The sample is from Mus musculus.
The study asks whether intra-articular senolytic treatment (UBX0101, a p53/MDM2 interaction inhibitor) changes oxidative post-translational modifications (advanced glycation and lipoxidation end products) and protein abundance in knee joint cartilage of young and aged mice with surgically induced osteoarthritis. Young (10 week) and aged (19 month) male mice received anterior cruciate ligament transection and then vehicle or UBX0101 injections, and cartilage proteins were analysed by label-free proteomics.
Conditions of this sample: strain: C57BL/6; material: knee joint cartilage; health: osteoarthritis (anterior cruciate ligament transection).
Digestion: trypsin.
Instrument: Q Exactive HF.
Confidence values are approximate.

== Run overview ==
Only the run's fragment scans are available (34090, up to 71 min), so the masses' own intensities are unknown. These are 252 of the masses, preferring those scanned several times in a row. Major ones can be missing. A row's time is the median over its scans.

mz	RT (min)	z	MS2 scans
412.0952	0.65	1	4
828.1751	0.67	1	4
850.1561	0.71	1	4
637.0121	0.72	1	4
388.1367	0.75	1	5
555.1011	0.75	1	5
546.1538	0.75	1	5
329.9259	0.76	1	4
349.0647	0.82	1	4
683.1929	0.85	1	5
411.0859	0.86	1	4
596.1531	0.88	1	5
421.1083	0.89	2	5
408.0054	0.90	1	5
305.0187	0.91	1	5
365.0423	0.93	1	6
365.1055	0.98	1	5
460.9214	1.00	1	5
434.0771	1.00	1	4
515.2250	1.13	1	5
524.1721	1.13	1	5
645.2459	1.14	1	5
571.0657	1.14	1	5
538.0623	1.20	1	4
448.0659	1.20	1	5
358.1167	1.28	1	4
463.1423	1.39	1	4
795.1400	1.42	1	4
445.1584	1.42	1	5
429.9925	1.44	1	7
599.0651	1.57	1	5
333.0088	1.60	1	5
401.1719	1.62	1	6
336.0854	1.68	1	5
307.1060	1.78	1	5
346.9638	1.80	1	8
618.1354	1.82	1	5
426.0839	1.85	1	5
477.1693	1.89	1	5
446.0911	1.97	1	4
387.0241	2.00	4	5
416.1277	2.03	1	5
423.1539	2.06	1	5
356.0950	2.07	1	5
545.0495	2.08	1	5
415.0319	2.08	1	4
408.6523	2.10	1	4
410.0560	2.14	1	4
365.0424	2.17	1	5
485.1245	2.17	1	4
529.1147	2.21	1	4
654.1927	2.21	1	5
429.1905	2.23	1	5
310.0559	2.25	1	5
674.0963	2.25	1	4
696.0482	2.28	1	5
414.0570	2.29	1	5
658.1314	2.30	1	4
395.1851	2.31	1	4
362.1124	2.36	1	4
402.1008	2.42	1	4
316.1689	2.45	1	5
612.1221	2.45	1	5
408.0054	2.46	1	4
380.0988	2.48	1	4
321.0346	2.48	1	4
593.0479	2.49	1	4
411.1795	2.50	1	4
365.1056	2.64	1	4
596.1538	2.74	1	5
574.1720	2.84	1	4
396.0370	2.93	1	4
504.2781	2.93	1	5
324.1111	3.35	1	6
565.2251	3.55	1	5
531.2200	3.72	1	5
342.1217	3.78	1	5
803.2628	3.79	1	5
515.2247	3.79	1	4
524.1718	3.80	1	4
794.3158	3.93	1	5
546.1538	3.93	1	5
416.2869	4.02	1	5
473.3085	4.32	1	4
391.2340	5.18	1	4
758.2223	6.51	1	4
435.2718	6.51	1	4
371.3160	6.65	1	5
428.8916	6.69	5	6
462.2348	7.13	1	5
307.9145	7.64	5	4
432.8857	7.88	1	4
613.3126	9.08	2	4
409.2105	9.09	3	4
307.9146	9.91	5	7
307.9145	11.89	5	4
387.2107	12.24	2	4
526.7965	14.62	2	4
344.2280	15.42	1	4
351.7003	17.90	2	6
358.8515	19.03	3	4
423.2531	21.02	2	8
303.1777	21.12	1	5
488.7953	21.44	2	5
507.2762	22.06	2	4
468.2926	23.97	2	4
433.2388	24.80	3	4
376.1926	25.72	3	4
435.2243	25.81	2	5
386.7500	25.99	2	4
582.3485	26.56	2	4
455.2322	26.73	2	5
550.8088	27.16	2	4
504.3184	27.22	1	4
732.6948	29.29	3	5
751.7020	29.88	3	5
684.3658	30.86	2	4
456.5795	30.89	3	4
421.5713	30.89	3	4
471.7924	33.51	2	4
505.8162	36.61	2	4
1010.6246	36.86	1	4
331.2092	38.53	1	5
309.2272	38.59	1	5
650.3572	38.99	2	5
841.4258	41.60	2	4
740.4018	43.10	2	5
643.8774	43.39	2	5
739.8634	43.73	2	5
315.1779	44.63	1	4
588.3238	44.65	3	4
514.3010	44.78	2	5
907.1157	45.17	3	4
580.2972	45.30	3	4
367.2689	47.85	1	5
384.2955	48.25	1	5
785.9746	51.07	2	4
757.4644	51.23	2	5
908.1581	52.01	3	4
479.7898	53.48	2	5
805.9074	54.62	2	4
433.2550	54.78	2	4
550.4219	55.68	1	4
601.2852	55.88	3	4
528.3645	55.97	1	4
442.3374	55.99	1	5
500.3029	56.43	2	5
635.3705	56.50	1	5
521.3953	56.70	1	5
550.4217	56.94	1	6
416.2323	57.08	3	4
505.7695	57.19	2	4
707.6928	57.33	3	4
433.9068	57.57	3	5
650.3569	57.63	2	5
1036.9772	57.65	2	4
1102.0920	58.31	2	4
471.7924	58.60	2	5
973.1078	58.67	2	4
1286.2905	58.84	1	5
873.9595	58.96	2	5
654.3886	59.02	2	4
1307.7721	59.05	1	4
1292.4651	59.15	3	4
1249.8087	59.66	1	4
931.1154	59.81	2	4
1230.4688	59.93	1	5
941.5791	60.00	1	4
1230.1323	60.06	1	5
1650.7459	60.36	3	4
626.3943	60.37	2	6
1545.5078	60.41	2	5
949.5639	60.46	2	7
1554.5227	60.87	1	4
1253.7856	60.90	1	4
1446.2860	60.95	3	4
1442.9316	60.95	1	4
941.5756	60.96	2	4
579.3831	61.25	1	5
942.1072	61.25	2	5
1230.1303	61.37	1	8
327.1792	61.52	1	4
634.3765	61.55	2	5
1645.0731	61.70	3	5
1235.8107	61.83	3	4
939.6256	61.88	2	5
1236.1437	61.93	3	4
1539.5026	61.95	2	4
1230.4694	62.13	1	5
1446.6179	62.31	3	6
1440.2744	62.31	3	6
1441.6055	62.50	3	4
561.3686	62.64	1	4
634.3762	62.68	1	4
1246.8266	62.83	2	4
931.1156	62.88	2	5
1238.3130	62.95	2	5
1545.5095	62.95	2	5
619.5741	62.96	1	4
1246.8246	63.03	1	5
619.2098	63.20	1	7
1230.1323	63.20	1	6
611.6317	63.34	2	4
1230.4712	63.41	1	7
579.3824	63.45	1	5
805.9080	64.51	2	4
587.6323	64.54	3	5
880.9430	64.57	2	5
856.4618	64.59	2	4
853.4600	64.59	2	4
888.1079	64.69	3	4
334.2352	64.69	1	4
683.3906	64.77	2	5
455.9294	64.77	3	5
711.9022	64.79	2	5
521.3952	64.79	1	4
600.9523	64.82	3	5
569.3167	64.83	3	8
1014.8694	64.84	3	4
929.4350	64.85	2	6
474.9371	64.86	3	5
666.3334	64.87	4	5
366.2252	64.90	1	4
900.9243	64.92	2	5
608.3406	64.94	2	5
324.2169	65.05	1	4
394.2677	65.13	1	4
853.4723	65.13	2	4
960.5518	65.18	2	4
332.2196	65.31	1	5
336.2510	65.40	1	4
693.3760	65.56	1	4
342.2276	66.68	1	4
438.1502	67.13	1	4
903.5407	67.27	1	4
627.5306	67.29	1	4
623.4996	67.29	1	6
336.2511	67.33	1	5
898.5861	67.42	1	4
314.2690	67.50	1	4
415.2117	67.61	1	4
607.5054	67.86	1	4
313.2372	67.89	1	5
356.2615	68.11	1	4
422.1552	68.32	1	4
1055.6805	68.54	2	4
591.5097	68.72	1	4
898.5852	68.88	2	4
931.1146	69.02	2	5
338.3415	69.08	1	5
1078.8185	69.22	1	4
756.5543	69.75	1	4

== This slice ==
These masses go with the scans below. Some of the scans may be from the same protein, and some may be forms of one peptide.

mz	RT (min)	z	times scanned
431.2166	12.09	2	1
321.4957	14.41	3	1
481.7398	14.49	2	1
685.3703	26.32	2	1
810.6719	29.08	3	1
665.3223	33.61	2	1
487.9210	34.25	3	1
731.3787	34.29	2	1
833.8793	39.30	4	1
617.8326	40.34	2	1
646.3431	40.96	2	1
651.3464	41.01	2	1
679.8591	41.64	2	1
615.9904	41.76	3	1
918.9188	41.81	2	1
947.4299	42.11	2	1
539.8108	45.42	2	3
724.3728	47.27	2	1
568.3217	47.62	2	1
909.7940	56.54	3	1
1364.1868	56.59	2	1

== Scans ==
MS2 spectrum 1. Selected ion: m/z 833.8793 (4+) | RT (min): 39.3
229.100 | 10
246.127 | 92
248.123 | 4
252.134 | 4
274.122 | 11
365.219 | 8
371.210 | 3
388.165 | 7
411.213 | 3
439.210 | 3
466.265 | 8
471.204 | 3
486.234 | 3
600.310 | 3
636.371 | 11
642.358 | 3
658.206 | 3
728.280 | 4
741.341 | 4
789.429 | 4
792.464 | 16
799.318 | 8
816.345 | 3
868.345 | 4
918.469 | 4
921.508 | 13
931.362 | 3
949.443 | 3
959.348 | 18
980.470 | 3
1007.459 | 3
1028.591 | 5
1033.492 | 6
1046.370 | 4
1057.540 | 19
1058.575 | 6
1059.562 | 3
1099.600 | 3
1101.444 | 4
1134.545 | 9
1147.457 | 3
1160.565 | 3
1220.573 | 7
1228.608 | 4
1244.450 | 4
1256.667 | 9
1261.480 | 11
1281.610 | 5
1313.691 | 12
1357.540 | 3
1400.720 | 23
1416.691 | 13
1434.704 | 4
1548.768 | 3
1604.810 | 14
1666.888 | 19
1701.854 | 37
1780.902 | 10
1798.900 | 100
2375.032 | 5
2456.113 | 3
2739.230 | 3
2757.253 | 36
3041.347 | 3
Matched peaks: y3 = 365.219; y4 = 466.265; y6 = 636.371; y8 = 792.464; y9 = 921.508; y10 = 1058.575; y12 = 1256.667; y13 = 1313.691; y14 = 1400.720; y16 = 1604.810; y17 = 1701.854; y18 = 1798.900; y18^3+ = 600.310; y23 = 2456.113; y26 = 2757.253; b2 = 274.122; b3 = 388.165; y18-18 = 1780.902; y26-18 = 2739.230; y29-18 = 3041.347; b4-18 = 471.204; b12-17 = 1357.540; a2 = 246.127; int PPG = 252.134; int PGFH = 439.210; int PPGFS = 486.234; int PGFHC[+57.0215]E = 728.280
Candidate: C[+57.0215]INTSPGFHC[+57.0215]EAC[+57.0215]PPGFSGPTHEGVGLTFAK
P(correct): 99%
Source protein: Cartilage oligomeric matrix protein (Comp, Q9R0G6)

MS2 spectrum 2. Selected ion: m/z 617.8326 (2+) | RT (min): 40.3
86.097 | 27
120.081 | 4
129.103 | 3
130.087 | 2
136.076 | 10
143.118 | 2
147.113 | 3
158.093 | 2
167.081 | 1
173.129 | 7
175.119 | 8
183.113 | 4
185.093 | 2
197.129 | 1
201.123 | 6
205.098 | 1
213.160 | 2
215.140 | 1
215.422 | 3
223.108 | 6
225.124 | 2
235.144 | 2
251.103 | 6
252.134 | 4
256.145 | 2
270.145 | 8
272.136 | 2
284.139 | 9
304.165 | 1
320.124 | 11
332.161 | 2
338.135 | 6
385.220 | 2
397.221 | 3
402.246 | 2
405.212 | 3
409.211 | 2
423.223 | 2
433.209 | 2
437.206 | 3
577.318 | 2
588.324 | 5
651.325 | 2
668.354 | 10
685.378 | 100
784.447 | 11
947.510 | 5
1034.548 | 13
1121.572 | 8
Matched peaks: y1 = 175.119; y3 = 402.246; y4 = 588.324; y5 = 685.378; y6 = 784.447; y7 = 947.510; y8 = 1034.548; y9 = 1121.572; b2 = 201.123; y1-17 = 158.093; y2-17 = 272.136; y3-17 = 385.220; y5-17 = 668.354; b2-18 = 183.113; b3-18 = 270.145; b4-18 = 433.209; a2 = 173.129; int VP = 197.129; int SY-28 = 223.108; int SY = 251.103; int PW-28 = 256.145; int PW = 284.139; int SSY-18 = 320.124; int SSY = 338.135; int PWI = 397.221; int SSYV = 437.206; L/I immonium = 86.097; Y immonium = 136.076
Candidate: ISSYVPWINR
P(correct): 99%
Source protein: Mast cell protease 4 (Mcpt4, Q3UN88)

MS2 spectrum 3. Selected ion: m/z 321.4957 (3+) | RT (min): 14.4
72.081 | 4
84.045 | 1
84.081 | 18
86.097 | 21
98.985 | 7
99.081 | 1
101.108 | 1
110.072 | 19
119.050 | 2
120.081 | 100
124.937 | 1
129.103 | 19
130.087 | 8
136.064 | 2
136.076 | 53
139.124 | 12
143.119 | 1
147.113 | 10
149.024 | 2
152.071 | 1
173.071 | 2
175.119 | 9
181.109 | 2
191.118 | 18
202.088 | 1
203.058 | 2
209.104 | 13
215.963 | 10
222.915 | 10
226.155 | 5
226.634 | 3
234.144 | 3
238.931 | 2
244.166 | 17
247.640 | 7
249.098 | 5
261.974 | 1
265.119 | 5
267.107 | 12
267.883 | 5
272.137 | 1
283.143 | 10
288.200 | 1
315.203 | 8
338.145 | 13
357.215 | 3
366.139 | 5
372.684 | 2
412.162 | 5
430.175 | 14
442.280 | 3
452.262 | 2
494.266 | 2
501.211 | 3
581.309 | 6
Matched peaks: y1 = 147.113; y2 = 244.166; y3 = 315.203; y4 = 452.262; y4^2+ = 226.634; y5 = 581.309; y6^2+ = 372.684; y1-18 = 129.103; y1-17 = 130.087; y2-18 = 226.155; a2 = 191.118; int HA-28 = 181.109; int HA = 209.104; int EH-18 = 249.098; int EH = 267.107; int EHA = 338.145; int YEH-18 = 412.162; int YEH = 430.175; int YEHA = 501.211; E-18 immonium = 84.045; K-17 immonium = 84.081; K immonium = 101.108; H immonium = 110.072; F immonium = 120.081; Y immonium = 136.076
Candidate: AFYEHAPK
P(correct): 99%
Source protein: Complement C3 (C3, P01027)

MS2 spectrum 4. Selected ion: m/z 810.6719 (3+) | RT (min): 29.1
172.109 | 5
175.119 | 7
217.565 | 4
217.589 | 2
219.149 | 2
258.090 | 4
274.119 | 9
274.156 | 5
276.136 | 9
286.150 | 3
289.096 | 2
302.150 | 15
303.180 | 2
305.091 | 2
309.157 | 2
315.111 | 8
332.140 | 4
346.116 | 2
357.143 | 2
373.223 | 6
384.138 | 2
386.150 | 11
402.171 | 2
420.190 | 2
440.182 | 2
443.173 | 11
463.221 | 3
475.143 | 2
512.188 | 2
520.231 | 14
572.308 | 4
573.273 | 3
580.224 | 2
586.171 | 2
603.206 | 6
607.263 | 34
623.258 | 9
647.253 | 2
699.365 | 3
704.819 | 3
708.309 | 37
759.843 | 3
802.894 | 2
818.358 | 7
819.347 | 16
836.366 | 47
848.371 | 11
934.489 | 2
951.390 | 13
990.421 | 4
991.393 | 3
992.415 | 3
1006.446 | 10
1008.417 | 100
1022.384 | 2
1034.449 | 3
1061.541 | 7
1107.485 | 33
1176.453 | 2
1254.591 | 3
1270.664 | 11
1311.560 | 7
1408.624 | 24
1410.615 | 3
Matched peaks: y1 = 175.119; y2 = 303.180; y4 = 520.231; y5 = 607.263; y6 = 708.309; y7 = 836.366; y8 = 951.390; y9 = 1008.417; y10 = 1107.485; y12 = 1311.560; y13 = 1408.624; y13^2+ = 704.819; b4 = 420.190; b5 = 580.224; b9 = 1022.384; b11 = 1176.453; y2-17 = 286.150; y7-18 = 818.358; y7-17 = 819.347; y9-18 = 990.421; y9-17 = 991.393; y14-18^2+ = 759.843; b3-18 = 274.119; b4-18 = 402.171; int PC[+57.0215] = 258.090; int FQ = 276.136; int QC[+57.0215] = 289.096; int PGF = 302.150; int SGC[+57.0215] = 305.091; int C[+57.0215]GP = 315.111; int QC[+57.0215]G = 346.116; int PC[+57.0215]Q = 386.150; int QC[+57.0215]GP = 443.173; int C[+57.0215]GPC[+57.0215] = 475.143
Candidate: GSFQC[+57.0215]GPC[+57.0215]QPGFVGDQTSGC[+57.0215]QR
P(correct): 99%
Source protein: Cartilage oligomeric matrix protein (Comp, Q9R0G6)

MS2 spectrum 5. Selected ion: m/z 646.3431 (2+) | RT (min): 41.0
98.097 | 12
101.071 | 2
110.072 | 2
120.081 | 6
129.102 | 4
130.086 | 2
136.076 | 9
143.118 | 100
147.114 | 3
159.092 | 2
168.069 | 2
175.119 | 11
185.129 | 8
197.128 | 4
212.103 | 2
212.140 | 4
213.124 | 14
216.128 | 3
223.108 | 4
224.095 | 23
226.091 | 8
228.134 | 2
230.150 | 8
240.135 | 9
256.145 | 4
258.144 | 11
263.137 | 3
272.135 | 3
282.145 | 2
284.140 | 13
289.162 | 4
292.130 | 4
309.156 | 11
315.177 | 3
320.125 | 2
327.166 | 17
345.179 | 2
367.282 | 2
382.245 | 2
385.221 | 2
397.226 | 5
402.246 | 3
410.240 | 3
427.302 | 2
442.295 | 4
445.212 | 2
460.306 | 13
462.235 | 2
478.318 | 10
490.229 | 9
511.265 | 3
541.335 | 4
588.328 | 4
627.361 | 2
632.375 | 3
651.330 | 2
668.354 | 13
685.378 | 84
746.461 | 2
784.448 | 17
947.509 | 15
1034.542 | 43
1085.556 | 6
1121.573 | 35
Relative to scan 2, this peptide measures about 57.02 Da heavier. Shared peaks include that scan's y1, y3, y4, y5, y6, y7, y8 and y9. Shifted by that mass: that scan's b2 to 258.144.
Matched peaks: y1 = 175.119; y2 = 289.162; y3 = 402.246; y4 = 588.328; y5 = 685.378; y6 = 784.448; y7 = 947.509; y8 = 1034.542; y9 = 1121.573; b2 = 258.144; b3 = 345.179; y2-17 = 272.135; y3-17 = 385.221; y5-17 = 668.354; b2-18 = 240.135; b3-18 = 327.166; b4-18 = 490.229; a1 = 143.118; a2 = 230.150; int VP = 197.128; int IN = 228.134; int PW-28 = 256.145; int YV = 263.137; int PW = 284.140; int PWI = 397.226; int PWIN = 511.265; Y immonium = 136.076; W immonium = 159.092
Candidate: [+57.0215]-ISSYVPWINR
P(correct): 90%
Source protein: Mast cell protease 4 (Mcpt4, Q3UN88)

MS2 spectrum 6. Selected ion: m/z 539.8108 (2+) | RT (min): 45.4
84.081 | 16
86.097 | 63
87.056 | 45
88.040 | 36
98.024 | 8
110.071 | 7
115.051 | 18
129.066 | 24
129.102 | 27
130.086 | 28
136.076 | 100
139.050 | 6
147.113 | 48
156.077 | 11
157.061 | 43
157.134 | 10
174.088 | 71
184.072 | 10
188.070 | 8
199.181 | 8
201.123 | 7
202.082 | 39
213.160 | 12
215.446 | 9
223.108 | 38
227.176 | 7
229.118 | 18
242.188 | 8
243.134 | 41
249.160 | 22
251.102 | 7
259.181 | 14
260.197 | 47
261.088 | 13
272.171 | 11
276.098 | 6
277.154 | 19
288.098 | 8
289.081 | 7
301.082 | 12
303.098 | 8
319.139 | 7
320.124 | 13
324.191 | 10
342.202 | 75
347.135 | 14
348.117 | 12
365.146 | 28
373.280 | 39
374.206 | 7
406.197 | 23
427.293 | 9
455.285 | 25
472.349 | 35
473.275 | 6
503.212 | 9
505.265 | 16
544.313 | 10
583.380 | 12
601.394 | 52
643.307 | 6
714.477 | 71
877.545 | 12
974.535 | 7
Matched peaks: y1 = 147.113; y2 = 260.197; y3 = 373.280; y4 = 472.349; y5 = 601.394; y6 = 714.477; y7 = 877.545; b2 = 202.082; b3 = 365.146; y1-18 = 129.102; y1-17 = 130.086; y2-18 = 242.188; y5-18 = 583.380; b2-18 = 184.072; b3-18 = 347.135; b3-17 = 348.117; a1 = 87.056; a2 = 174.088; int LL-28 = 199.181; int EV-28 = 201.123; int VL = 213.160; int SY-28 = 223.108; int LL = 227.176; int EV = 229.118; int LE = 243.134; int YL-28 = 249.160; int SY = 251.102; int YL = 277.154; int LEV-18 = 324.191; int LEV = 342.202; int YLE = 406.197; int LEVL = 455.285; int YLEV = 505.265; K-17 immonium = 84.081; L/I immonium = 86.097; Y immonium = 136.076
Candidate: NSYLEVLLK
P(correct): 99%
Source protein: Protein disulfide-isomerase A6 (Pdia6, Q922R8)

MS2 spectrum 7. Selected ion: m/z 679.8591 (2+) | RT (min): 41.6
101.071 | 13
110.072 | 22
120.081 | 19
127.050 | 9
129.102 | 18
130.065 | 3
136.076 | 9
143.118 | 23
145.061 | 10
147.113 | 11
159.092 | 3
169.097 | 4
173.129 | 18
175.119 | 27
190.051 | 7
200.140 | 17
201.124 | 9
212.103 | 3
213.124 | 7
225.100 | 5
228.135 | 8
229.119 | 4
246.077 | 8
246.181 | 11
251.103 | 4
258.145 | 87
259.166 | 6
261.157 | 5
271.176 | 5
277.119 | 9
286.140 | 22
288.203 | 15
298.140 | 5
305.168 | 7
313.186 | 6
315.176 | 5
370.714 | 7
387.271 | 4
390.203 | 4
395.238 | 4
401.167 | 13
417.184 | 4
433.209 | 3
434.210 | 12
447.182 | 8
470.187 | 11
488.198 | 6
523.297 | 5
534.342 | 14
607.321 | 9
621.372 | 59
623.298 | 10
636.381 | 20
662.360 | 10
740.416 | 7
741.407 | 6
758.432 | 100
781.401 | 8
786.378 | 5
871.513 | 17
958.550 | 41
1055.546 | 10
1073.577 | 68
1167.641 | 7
Matched peaks: y1 = 175.119; y2 = 288.203; y3 = 387.271; y4 = 534.342; y5 = 621.372; y6 = 758.432; y7 = 871.513; y8 = 958.550; y9 = 1073.577; b2 = 286.140; b3 = 401.167; b4 = 488.198; y2-17 = 271.176; y6-18 = 740.416; y6-17 = 741.407; y6-18^2+ = 370.714; b4-18 = 470.187; a1 = 145.061; a2 = 258.145; int SL-28 = 173.129; int SL = 201.124; int HS = 225.100; int LD = 229.119; H immonium = 110.072; F immonium = 120.081
Candidate: [+57.0215]-DLDSLHSFVLR
P(correct): 70%
Source protein: Thioredoxin domain-containing protein 5 (Txndc5, Q91W90), if the peptide is right

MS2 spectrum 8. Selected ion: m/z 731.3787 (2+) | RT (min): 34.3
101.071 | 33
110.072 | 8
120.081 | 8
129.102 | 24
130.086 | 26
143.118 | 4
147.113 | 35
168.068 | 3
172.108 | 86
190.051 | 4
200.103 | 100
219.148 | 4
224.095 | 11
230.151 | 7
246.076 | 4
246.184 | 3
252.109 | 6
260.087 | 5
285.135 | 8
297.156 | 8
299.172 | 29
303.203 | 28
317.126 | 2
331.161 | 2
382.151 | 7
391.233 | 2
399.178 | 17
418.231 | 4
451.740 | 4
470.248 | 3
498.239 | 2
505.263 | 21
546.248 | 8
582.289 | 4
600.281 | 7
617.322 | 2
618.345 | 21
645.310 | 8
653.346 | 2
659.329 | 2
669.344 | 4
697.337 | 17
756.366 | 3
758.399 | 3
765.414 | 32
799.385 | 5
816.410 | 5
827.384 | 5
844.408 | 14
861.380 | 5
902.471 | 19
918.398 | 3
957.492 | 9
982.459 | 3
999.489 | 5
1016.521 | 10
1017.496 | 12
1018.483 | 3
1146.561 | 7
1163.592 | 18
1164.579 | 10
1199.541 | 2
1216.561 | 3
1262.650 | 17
Matched peaks: y1 = 147.113; y2 = 246.184; y3 = 303.203; y4 = 418.231; y5 = 505.263; y6 = 618.345; y7 = 765.414; y8 = 902.471; y8^2+ = 451.740; y9 = 1016.521; y10 = 1163.592; y10^2+ = 582.289; y11 = 1262.650; b2 = 200.103; b3 = 299.172; b6 = 697.337; b7 = 844.408; b8 = 957.492; b11 = 1216.561; y1-18 = 129.102; y1-17 = 130.086; y9-17 = 999.489; y10-17 = 1146.561; b7-17 = 827.384; b8-18^2+ = 470.248; b11-17 = 1199.541; b11-17^2+ = 600.281; a1 = 101.071; a2 = 172.108; a6 = 669.344; a7 = 816.410; int NH = 252.109; int SDG = 260.087; int HF = 285.135; int FNH = 399.178; int FNHF = 546.248; H immonium = 110.072; F immonium = 120.081
Candidate: [+57.0215]-AAVFNHFISDGVK
P(correct): 75%
Source protein: Complement C3 (C3, P01027), if the peptide is right

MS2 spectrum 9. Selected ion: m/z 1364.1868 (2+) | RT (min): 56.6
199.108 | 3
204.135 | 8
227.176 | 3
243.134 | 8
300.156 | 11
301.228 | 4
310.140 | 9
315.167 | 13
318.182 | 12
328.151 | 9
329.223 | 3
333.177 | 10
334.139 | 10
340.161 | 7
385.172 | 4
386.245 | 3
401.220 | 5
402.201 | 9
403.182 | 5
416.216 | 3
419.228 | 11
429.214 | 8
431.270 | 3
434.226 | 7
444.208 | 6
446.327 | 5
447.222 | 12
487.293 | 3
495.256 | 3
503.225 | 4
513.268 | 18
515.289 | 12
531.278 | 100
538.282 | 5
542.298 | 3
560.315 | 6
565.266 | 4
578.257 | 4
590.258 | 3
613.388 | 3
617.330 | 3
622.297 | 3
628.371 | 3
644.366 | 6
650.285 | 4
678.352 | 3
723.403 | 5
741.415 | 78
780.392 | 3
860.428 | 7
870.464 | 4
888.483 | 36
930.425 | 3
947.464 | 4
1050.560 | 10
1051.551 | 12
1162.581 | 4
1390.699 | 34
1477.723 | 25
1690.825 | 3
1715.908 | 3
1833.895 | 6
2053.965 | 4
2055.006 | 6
Matched peaks: y2 = 204.135; y3 = 333.177; y4 = 434.226; y5 = 531.278; y6 = 644.366; y7 = 741.415; y8 = 888.483; y9 = 1051.551; y12 = 1390.699; y13 = 1477.723; y15 = 1690.825; y19 = 2055.006; b2 = 243.134; b3 = 300.156; b4 = 447.222; b5 = 560.315; y3-18 = 315.167; y4-18 = 416.216; y5-18 = 513.268; y7-18 = 723.403; y8-18 = 870.464; y10-17 = 1162.581; y14-17^2+ = 780.392; b4-18 = 429.214; b5-18 = 542.298; a4 = 419.228; int PT = 199.108; int LL = 227.176; int PTE-18 = 310.140; int GFL = 318.182; int PTE = 328.151; int EGF = 334.139; int PNQ = 340.161; int PTEG = 385.172; int PNQY = 503.225
Candidate: LEGFLLGYGSNVSPNQYFPLPTEGK
P(correct): 99%
Source protein: ABI family member 3 binding protein (Abi3bp, A0A338P6S8)

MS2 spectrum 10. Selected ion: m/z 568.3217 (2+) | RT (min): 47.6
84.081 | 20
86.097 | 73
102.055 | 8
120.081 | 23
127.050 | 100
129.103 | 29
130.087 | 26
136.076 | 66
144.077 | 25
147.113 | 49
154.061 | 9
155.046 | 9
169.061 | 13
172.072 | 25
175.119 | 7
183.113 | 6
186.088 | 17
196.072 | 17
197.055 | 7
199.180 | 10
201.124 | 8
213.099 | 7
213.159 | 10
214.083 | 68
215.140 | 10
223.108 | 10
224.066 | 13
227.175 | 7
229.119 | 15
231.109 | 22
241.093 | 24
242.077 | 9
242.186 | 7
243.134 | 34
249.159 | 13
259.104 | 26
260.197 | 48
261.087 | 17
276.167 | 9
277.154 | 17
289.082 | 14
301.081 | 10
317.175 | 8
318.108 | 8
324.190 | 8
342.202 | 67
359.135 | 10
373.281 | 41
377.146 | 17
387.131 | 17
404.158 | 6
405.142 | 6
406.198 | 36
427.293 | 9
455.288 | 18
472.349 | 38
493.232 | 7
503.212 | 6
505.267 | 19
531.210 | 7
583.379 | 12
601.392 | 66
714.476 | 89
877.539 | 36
Compared with scan 6, the neutral mass is about 57.02 Da heavier. The peaks in common include scan 6's y1, y2, y3, y4, y5, y6 and y7. Shifted by that mass: that scan's b2 to 259.104.
Matched peaks: y1 = 147.113; y2 = 260.197; y3 = 373.281; y4 = 472.349; y5 = 601.392; y6 = 714.476; y7 = 877.539; b1 = 172.072; b2 = 259.104; y1-18 = 129.103; y1-17 = 130.087; y2-18 = 242.186; y5-18 = 583.379; b2-18 = 241.093; b2-17 = 242.077; b3-18 = 404.158; b3-17 = 405.142; a1 = 144.077; a2 = 231.109; int LL-28 = 199.180; int EV-28 = 201.124; int VL = 213.159; int LE-28 = 215.140; int LL = 227.175; int EV = 229.119; int LE = 243.134; int YL-28 = 249.159; int YL = 277.154; int LEV-18 = 324.190; int LEV = 342.202; int YLE = 406.198; int LEVL = 455.288; int SYLE = 493.232; int YLEV = 505.267; K-17 immonium = 84.081; L/I immonium = 86.097; E immonium = 102.055; Y immonium = 136.076
Candidate: [+57.0215]-NSYLEVLLK
P(correct): 85%
Source protein: Protein disulfide-isomerase A6 (Pdia6, Q922R8)

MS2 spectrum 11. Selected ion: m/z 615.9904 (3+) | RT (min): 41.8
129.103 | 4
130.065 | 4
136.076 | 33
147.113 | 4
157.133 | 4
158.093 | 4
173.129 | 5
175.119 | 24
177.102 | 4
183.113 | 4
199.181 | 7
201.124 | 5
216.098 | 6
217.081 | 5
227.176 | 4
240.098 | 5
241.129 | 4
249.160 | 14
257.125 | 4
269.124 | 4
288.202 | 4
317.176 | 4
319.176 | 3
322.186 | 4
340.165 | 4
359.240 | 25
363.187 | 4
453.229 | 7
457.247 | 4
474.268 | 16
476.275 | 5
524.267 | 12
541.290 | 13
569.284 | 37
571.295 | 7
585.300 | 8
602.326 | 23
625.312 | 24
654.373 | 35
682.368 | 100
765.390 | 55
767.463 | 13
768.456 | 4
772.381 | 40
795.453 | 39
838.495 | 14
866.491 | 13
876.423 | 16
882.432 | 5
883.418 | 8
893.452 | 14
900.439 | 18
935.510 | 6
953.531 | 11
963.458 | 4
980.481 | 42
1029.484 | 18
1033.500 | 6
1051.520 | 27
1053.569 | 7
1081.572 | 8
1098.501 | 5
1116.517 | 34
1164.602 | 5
Matched peaks: y1 = 175.119; y2 = 288.202; y3 = 359.240; y4 = 474.268; y5 = 602.326; y6 = 765.390; y7 = 893.452; y8 = 980.481; y9 = 1051.520; y10 = 1164.602; b4 = 569.284; b5 = 682.368; b6 = 795.453; b7 = 866.491; b8 = 953.531; b9 = 1081.572; b9^2+ = 541.290; y1-17 = 158.093; y5-17 = 585.300; y7-17 = 876.423; y8-17 = 963.458; y9-18 = 1033.500; b2-17 = 269.124; b8-18 = 935.510; a5 = 654.373; a7 = 838.495; int LL-28 = 199.181; int SQ = 216.098; int LL = 227.176; Y immonium = 136.076
Candidate: REPWLLASQYQDAIR
P(correct): 99%
Source protein: Neutral alpha-glucosidase AB (Ganab, Q8BHN3)

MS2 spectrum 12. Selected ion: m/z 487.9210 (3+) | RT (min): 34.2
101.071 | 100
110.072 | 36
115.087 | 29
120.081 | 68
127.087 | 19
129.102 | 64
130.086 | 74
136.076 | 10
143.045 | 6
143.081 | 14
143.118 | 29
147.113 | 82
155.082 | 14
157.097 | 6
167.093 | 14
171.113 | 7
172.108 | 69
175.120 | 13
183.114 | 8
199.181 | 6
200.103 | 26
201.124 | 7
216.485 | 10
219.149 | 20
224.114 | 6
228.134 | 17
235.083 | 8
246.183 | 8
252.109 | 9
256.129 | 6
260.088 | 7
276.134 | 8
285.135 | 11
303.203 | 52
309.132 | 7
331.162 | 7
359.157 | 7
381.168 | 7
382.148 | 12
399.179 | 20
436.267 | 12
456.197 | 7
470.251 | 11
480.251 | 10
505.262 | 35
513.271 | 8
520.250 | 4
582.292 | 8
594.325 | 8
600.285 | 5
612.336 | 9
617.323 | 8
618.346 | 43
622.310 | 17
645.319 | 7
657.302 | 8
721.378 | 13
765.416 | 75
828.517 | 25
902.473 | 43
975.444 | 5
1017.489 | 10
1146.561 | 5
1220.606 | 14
Matched peaks: y1 = 147.113; y2 = 246.183; y3 = 303.203; y5 = 505.262; y6 = 618.346; y7 = 765.416; y8 = 902.473; y10^2+ = 582.292; b2 = 200.103; y1-18 = 129.102; y1-17 = 130.086; y10-17 = 1146.561; a1 = 101.071; a2 = 172.108; int AV-28 = 143.118; int GV = 157.097; int AV = 171.113; int IS-18 = 183.114; int IS = 201.124; int NH-28 = 224.114; int NH = 252.109; int SDG = 260.088; int HF = 285.135; int SDGV = 359.157; int FNH = 399.179; H immonium = 110.072; F immonium = 120.081
Candidate: [+57.0215]-AAVFNHFISDGVK
P(correct): 70%
Source protein: Complement C3 (C3, P01027), if the peptide is right

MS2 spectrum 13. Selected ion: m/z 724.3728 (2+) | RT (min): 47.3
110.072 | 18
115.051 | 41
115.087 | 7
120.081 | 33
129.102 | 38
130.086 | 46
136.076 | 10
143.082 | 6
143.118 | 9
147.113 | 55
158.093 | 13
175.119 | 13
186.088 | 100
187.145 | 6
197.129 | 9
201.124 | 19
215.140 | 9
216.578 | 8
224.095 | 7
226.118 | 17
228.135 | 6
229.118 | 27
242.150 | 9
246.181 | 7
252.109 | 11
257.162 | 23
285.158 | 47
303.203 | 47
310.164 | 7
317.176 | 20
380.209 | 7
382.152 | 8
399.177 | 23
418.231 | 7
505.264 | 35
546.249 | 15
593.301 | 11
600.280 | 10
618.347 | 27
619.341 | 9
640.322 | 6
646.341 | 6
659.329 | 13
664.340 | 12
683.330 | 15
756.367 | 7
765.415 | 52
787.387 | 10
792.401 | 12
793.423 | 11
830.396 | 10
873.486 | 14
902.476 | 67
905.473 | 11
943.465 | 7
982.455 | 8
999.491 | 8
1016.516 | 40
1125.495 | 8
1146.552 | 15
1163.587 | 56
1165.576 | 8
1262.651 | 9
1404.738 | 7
Matched peaks: y1 = 147.113; y2 = 246.181; y3 = 303.203; y4 = 418.231; y5 = 505.264; y6 = 618.347; y7 = 765.415; y8 = 902.476; y9 = 1016.516; y10 = 1163.587; y11 = 1262.651; b1 = 115.051; b2 = 186.088; b3 = 285.158; b6 = 683.330; b7 = 830.396; y1-18 = 129.102; y1-17 = 130.086; y9-17 = 999.491; y10-17 = 1146.552; a2 = 158.093; a3 = 257.162; int IS = 201.124; int NH = 252.109; int FNH = 399.177; int FNHF = 546.249; H immonium = 110.072; F immonium = 120.081
Candidate: [+43.0058]-AAVFNHFISDGVK
P(correct): 90%
Source protein: Complement C3 (C3, P01027)

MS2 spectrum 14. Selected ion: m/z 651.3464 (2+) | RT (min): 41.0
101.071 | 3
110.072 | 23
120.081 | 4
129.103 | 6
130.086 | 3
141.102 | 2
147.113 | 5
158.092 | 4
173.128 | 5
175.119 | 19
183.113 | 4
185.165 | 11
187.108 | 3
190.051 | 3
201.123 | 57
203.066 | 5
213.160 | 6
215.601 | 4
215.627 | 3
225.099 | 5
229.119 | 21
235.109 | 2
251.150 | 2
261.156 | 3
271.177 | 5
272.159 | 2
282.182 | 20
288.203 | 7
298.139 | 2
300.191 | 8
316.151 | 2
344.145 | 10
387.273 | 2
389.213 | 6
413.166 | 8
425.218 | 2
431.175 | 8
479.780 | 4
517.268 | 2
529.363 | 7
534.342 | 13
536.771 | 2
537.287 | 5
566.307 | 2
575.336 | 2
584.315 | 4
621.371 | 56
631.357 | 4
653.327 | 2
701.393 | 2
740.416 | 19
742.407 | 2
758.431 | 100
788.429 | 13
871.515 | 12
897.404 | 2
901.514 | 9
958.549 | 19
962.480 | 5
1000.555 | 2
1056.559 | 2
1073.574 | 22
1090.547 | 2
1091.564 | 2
Matched peaks: y1 = 175.119; y2 = 288.203; y3 = 387.273; y4 = 534.342; y5 = 621.371; y6 = 758.431; y7 = 871.515; y8 = 958.549; y8^2+ = 479.780; y9 = 1073.574; y9^2+ = 537.287; b2 = 229.119; b3 = 344.145; b4 = 431.175; y1-17 = 158.092; y2-17 = 271.177; y6-18 = 740.416; y9-17 = 1056.559; b4-18 = 413.166; b8-18 = 897.404; a2 = 201.123; a3 = 316.151; int VL-28 = 185.165; int DS = 203.066; int VL = 213.160; int HS = 225.099; int SF = 235.109; int LH = 251.150; int SLHS = 425.218; H immonium = 110.072; F immonium = 120.081
Candidate: DLDSLHSFVLR
P(correct): 99%
Source protein: Thioredoxin domain-containing protein 5 (Txndc5, Q91W90)

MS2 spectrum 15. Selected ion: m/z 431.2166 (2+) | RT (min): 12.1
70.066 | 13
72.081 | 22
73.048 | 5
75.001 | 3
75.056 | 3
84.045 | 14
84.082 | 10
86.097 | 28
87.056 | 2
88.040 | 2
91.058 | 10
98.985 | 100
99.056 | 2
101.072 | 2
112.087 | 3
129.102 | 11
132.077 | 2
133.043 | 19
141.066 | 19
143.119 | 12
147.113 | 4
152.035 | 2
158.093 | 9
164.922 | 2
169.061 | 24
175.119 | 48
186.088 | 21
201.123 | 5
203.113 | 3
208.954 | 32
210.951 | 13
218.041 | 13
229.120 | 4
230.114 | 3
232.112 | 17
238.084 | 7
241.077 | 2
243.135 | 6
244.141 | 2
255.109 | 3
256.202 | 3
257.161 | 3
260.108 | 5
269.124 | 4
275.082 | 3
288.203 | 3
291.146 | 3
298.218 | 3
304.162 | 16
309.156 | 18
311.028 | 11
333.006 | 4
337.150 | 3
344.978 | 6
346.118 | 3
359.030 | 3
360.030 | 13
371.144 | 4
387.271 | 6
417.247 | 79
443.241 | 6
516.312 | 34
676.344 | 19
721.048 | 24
Matched peaks: y1 = 175.119; y2 = 304.162; y3 = 417.247; y4 = 516.312; y5 = 676.344; b2 = 186.088; b3 = 346.118; b2-17 = 169.061; a2 = 158.093; V immonium = 72.081; E-18 immonium = 84.045; L/I immonium = 86.097; N immonium = 87.056; R-17 immonium = 112.087; C(cam) immonium = 133.043
Candidate: ANC[+57.0215]VLER
P(correct): 98%
Source protein: Cartilage oligomeric matrix protein (Comp, Q9R0G6)

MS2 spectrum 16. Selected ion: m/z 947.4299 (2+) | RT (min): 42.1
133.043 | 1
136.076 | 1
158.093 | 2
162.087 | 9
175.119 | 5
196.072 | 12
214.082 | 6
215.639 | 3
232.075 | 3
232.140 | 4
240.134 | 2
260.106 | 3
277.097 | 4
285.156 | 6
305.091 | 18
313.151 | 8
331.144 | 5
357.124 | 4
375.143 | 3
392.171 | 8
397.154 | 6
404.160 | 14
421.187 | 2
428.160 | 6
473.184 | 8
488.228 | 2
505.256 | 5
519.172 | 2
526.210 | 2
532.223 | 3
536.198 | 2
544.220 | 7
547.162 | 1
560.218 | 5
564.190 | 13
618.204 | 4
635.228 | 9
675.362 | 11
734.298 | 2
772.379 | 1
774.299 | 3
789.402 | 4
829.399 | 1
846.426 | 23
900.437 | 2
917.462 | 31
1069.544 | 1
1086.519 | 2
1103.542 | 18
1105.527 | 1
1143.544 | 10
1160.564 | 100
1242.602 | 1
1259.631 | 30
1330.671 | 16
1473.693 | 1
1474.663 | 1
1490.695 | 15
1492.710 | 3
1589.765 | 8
Matched peaks: y1 = 175.119; y2 = 232.140; y3 = 392.171; y4 = 505.256; y6 = 675.362; y7 = 789.402; y8 = 846.426; y9 = 917.462; y10 = 1103.542; y11 = 1160.564; y12 = 1259.631; y13 = 1330.671; y14 = 1490.695; y15 = 1589.765; b2 = 305.091; b3 = 404.160; b4 = 564.190; b5 = 635.228; b6 = 734.298; y1-17 = 158.093; y3-17 = 375.143; y4-17 = 488.228; y7-17 = 772.379; y8-17 = 829.399; y9-17 = 900.437; y10-17 = 1086.519; y11-17 = 1143.544; y12-17 = 1242.602; a2 = 277.097; a4 = 536.198; int C[+57.0215]A = 232.075; int C[+57.0215]V = 260.106; int NGL = 285.156; int VC[+57.0215]A = 331.144; C(cam) immonium = 133.043
Candidate: [+57.0215]-SC[+57.0215]VC[+57.0215]AVGWAGNGLLC[+57.0215]GR
P(correct): 85%
Source protein: Cartilage oligomeric matrix protein (Comp, Q9R0G6)

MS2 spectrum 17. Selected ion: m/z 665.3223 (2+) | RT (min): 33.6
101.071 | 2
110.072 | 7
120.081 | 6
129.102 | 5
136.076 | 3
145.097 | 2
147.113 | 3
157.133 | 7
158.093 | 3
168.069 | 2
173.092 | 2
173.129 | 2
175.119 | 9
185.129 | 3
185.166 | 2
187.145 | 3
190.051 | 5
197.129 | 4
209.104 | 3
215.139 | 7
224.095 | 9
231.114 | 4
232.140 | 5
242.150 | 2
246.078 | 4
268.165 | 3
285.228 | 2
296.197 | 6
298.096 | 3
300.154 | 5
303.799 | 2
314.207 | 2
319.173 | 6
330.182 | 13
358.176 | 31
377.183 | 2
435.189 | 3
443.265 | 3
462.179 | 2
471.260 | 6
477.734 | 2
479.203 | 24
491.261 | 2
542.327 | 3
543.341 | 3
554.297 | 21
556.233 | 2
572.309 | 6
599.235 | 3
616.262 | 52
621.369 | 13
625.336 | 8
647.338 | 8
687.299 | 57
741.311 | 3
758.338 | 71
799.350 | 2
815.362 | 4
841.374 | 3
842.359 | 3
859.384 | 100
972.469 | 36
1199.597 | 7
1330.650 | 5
Matched peaks: y1 = 175.119; y2 = 232.140; y3 = 319.173; y4 = 479.203; y5 = 616.262; y6 = 687.299; y7 = 758.338; y8 = 859.384; y9 = 972.469; b3 = 358.176; b4 = 471.260; b5 = 572.309; y1-17 = 158.093; y4-17 = 462.179; y5-17 = 599.235; y7-17 = 741.311; y8-18 = 841.374; y8-17 = 842.359; y9-18^2+ = 477.734; b5-18 = 554.297; b6-18 = 625.336; a2 = 231.114; a3 = 330.182; a4 = 443.265; int TA-28 = 145.097; int TA = 173.092; int LT-28 = 187.145; int LT-18 = 197.129; int AH = 209.104; int LT = 215.139; int VLT-18 = 296.197; int HC[+57.0215] = 298.096; int VLT = 314.207; Q immonium = 101.071; H immonium = 110.072; F immonium = 120.081
Candidate: [-17.0265]-QFVLTAAHC[+57.0215]SGR
P(correct): 99%
Source protein: Mast cell protease 4 (Mcpt4, Q3UN88)

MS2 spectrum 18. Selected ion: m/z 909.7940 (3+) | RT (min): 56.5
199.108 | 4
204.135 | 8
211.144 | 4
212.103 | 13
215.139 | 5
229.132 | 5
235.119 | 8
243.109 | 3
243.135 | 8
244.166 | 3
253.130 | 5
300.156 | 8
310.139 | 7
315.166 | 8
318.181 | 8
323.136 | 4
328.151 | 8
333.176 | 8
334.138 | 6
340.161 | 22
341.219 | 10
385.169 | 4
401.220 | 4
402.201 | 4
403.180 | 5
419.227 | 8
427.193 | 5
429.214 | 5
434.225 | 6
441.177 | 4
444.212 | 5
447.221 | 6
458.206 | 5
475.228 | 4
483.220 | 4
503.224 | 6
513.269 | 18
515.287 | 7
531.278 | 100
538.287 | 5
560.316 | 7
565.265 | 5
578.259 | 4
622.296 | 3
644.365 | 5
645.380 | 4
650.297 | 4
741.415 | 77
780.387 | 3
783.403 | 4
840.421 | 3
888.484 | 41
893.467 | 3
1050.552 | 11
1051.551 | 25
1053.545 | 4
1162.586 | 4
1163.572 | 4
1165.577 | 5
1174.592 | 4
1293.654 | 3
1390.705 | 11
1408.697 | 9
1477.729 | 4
Same neutral mass as scan 9, at another charge and at about the same time. Shared peaks include that scan's y4, y5, y6, y7, y8, y9, y12 and y13.
Matched peaks: y2 = 204.135; y3 = 333.176; y4 = 434.225; y5 = 531.278; y6 = 644.365; y7 = 741.415; y8 = 888.484; y9 = 1051.551; y11 = 1293.654; y12 = 1390.705; y13 = 1477.729; b2 = 243.135; b3 = 300.156; b4 = 447.221; b5 = 560.316; b8 = 893.467; y3-18 = 315.166; y5-18 = 513.269; y10-17 = 1162.586; y14-17^2+ = 780.387; b4-18 = 429.214; a2 = 215.139; a4 = 419.227; int PT = 199.108; int PL = 211.144; int PN = 212.103; int NQ = 243.109; int PTE-18 = 310.139; int GFL = 318.181; int PTE = 328.151; int EGF = 334.138; int PNQ = 340.161; int SPNQ = 427.193; int PNQY = 503.224; int PLPTE = 538.287; int PNQYF = 650.297
Candidate: LEGFLLGYGSNVSPNQYFPLPTEGK
P(correct): 99%
Source protein: ABI family member 3 binding protein (Abi3bp, A0A338P6S8)

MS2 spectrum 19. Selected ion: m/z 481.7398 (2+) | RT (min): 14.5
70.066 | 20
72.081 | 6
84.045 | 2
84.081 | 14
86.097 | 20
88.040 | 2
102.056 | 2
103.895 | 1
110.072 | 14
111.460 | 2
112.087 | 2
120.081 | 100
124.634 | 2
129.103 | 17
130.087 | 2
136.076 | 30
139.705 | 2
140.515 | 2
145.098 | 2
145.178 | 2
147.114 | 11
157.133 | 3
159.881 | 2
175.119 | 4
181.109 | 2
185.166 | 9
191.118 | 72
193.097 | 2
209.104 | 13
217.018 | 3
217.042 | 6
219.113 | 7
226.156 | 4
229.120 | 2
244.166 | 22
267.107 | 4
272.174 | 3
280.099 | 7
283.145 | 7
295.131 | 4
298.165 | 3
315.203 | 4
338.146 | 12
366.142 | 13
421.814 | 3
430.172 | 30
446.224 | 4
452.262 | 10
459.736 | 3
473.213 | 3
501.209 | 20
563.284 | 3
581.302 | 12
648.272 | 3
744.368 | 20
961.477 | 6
Same neutral mass as scan 3, in a different charge state and at about the same time. Shared peaks include that scan's y1, y2, y3, y4 and y5.
Matched peaks: y1 = 147.114; y2 = 244.166; y3 = 315.203; y4 = 452.262; y5 = 581.302; y6 = 744.368; y7^2+ = 446.224; b2 = 219.113; b5 = 648.272; y1-18 = 129.103; y1-17 = 130.087; y2-18 = 226.156; a2 = 191.118; int HA-28 = 181.109; int HA = 209.104; int EH = 267.107; int EHA = 338.146; int YEH = 430.172; int YEHA = 501.209; P immonium = 70.066; E-18 immonium = 84.045; K-17 immonium = 84.081; E immonium = 102.056; H immonium = 110.072; F immonium = 120.081; Y immonium = 136.076
Candidate: AFYEHAPK
P(correct): 99%
Source protein: Complement C3 (C3, P01027)

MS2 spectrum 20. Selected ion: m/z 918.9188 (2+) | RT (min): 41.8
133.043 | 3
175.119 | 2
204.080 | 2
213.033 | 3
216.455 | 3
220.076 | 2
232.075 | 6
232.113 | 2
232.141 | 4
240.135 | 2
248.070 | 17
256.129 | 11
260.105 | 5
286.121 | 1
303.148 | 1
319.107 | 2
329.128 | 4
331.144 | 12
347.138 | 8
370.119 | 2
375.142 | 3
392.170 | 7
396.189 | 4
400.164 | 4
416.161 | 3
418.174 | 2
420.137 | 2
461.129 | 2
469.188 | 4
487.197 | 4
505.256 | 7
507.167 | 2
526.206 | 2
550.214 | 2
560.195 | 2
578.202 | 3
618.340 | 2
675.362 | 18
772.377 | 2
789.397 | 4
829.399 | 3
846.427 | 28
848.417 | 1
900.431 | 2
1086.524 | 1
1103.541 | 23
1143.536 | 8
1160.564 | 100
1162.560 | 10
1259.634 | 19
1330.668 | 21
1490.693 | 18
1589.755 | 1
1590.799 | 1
Against scan 16, the neutral mass is about 57.02 Da lighter. Recurring here: that scan's y7, y8, y10, y11, y12, y13, y14 and y15. Moved by the same mass: that scan's b2 to 248.070, b3 to 347.138, b4 to 507.167, b5 to 578.202.
Matched peaks: y1 = 175.119; y2 = 232.141; y3 = 392.170; y4 = 505.256; y5 = 618.340; y6 = 675.362; y7 = 789.397; y8 = 846.427; y10 = 1103.541; y11 = 1160.564; y12 = 1259.634; y13 = 1330.668; y14 = 1490.693; y15 = 1589.755; b2 = 248.070; b3 = 347.138; b4 = 507.167; b5 = 578.202; y3-17 = 375.142; y7-17 = 772.377; y8-17 = 829.399; y9-17 = 900.431; y10-17 = 1086.524; y11-17 = 1143.536; b3-18 = 329.128; b5-18 = 560.195; a2 = 220.076; a5 = 550.214; int C[+57.0215]A-28 = 204.080; int C[+57.0215]A = 232.075; int C[+57.0215]V-28 = 232.113; int C[+57.0215]V = 260.105; int VC[+57.0215]A = 331.144; int C[+57.0215]VC[+57.0215] = 420.137; C(cam) immonium = 133.043
Candidate: SC[+57.0215]VC[+57.0215]AVGWAGNGLLC[+57.0215]GR
P(correct): 99%
Source protein: Cartilage oligomeric matrix protein (Comp, Q9R0G6)

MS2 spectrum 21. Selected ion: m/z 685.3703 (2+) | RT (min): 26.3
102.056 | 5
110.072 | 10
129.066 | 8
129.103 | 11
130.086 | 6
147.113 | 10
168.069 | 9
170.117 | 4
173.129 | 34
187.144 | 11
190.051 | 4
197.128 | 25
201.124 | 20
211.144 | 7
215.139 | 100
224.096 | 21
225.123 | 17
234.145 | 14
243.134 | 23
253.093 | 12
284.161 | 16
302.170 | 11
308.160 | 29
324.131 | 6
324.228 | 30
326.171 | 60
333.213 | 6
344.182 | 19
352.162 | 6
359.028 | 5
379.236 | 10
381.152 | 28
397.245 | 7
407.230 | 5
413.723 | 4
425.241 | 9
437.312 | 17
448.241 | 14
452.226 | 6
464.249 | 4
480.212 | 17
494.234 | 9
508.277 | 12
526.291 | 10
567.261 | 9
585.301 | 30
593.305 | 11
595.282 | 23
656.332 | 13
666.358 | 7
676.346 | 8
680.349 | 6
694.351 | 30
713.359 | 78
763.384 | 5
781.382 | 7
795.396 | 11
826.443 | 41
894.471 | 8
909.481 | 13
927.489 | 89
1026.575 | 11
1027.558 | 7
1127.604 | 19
Matched peaks: y1 = 147.113; y2 = 234.145; y3 = 333.213; y4 = 448.241; y5 = 585.301; y6 = 656.332; y7 = 713.359; y8 = 826.443; y8^2+ = 413.723; y9 = 927.489; y9^2+ = 464.249; y11 = 1127.604; b2 = 243.134; b3 = 344.182; y1-18 = 129.103; y1-17 = 130.086; y9-18 = 909.481; b2-18 = 225.123; b3-18 = 326.171; b4-18 = 425.241; b5-18 = 526.291; a1 = 102.056; a2 = 215.139; int GA = 129.066; int TV-28 = 173.129; int TV = 201.124; int HD = 253.093; int TVT-18 = 284.161; int TVT = 302.170; int AHD = 324.131; int HDV = 352.162; int GAHD = 381.152; H immonium = 110.072
Candidate: EITVTLGAHDVSK
P(correct): 99%
Source protein: Mast cell protease 4 (Mcpt4, Q3UN88) (or a close relative)

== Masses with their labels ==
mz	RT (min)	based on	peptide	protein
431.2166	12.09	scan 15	ANC[+57.0215]VLER	Comp
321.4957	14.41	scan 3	AFYEHAPK	C3
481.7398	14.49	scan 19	AFYEHAPK	C3
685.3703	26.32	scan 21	EITVTLGAHDVSK	Mcpt4 (or a close relative)
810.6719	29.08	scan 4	GSFQC[+57.0215]GPC[+57.0215]QPGFVGDQTSGC[+57.0215]QR	Comp
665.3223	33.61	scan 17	[-17.0265]-QFVLTAAHC[+57.0215]SGR	Mcpt4
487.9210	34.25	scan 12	[+57.0215]-AAVFNHFISDGVK (uncertain)	C3, if the peptide is right
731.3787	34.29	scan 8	[+57.0215]-AAVFNHFISDGVK (uncertain)	C3, if the peptide is right
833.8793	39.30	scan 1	C[+57.0215]INTSPGFHC[+57.0215]EAC[+57.0215]PPGFSGPTHEGVGLTFAK	Comp
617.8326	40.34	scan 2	ISSYVPWINR	Mcpt4
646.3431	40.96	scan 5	[+57.0215]-ISSYVPWINR	Mcpt4
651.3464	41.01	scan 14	DLDSLHSFVLR	Txndc5
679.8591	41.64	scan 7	[+57.0215]-DLDSLHSFVLR (uncertain)	Txndc5, if the peptide is right
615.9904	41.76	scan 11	REPWLLASQYQDAIR	Ganab
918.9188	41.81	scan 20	SC[+57.0215]VC[+57.0215]AVGWAGNGLLC[+57.0215]GR	Comp
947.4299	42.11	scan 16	[+57.0215]-SC[+57.0215]VC[+57.0215]AVGWAGNGLLC[+57.0215]GR	Comp
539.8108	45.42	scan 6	NSYLEVLLK	Pdia6
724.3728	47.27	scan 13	[+43.0058]-AAVFNHFISDGVK	C3
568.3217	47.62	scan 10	[+57.0215]-NSYLEVLLK	Pdia6
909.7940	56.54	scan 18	LEGFLLGYGSNVSPNQYFPLPTEGK	Abi3bp
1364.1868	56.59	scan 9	LEGFLLGYGSNVSPNQYFPLPTEGK	Abi3bp

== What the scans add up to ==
- Scans 1, 4, 15, 16 and 20: 4 peptides of Cartilage oligomeric matrix protein (Comp, Q9R0G6). These scans cover residues 140-170, 200-221, 239-245 and 250-266 of its 755 residues.
- Scans 2, 5, 17 and 21: 3 peptides of Mast cell protease 4 (Mcpt4, Q3UN88). These scans cover residues 58-82 and 232-241 of its 246 residues. 1 of the peptides could also come from a close relative.
- Scans 3, 13 and 19: 2 peptides of Complement C3 (C3, P01027). These scans cover residues 209-216 and 914-926 of its 1663 residues. Scans 8 and 12 may belong here too.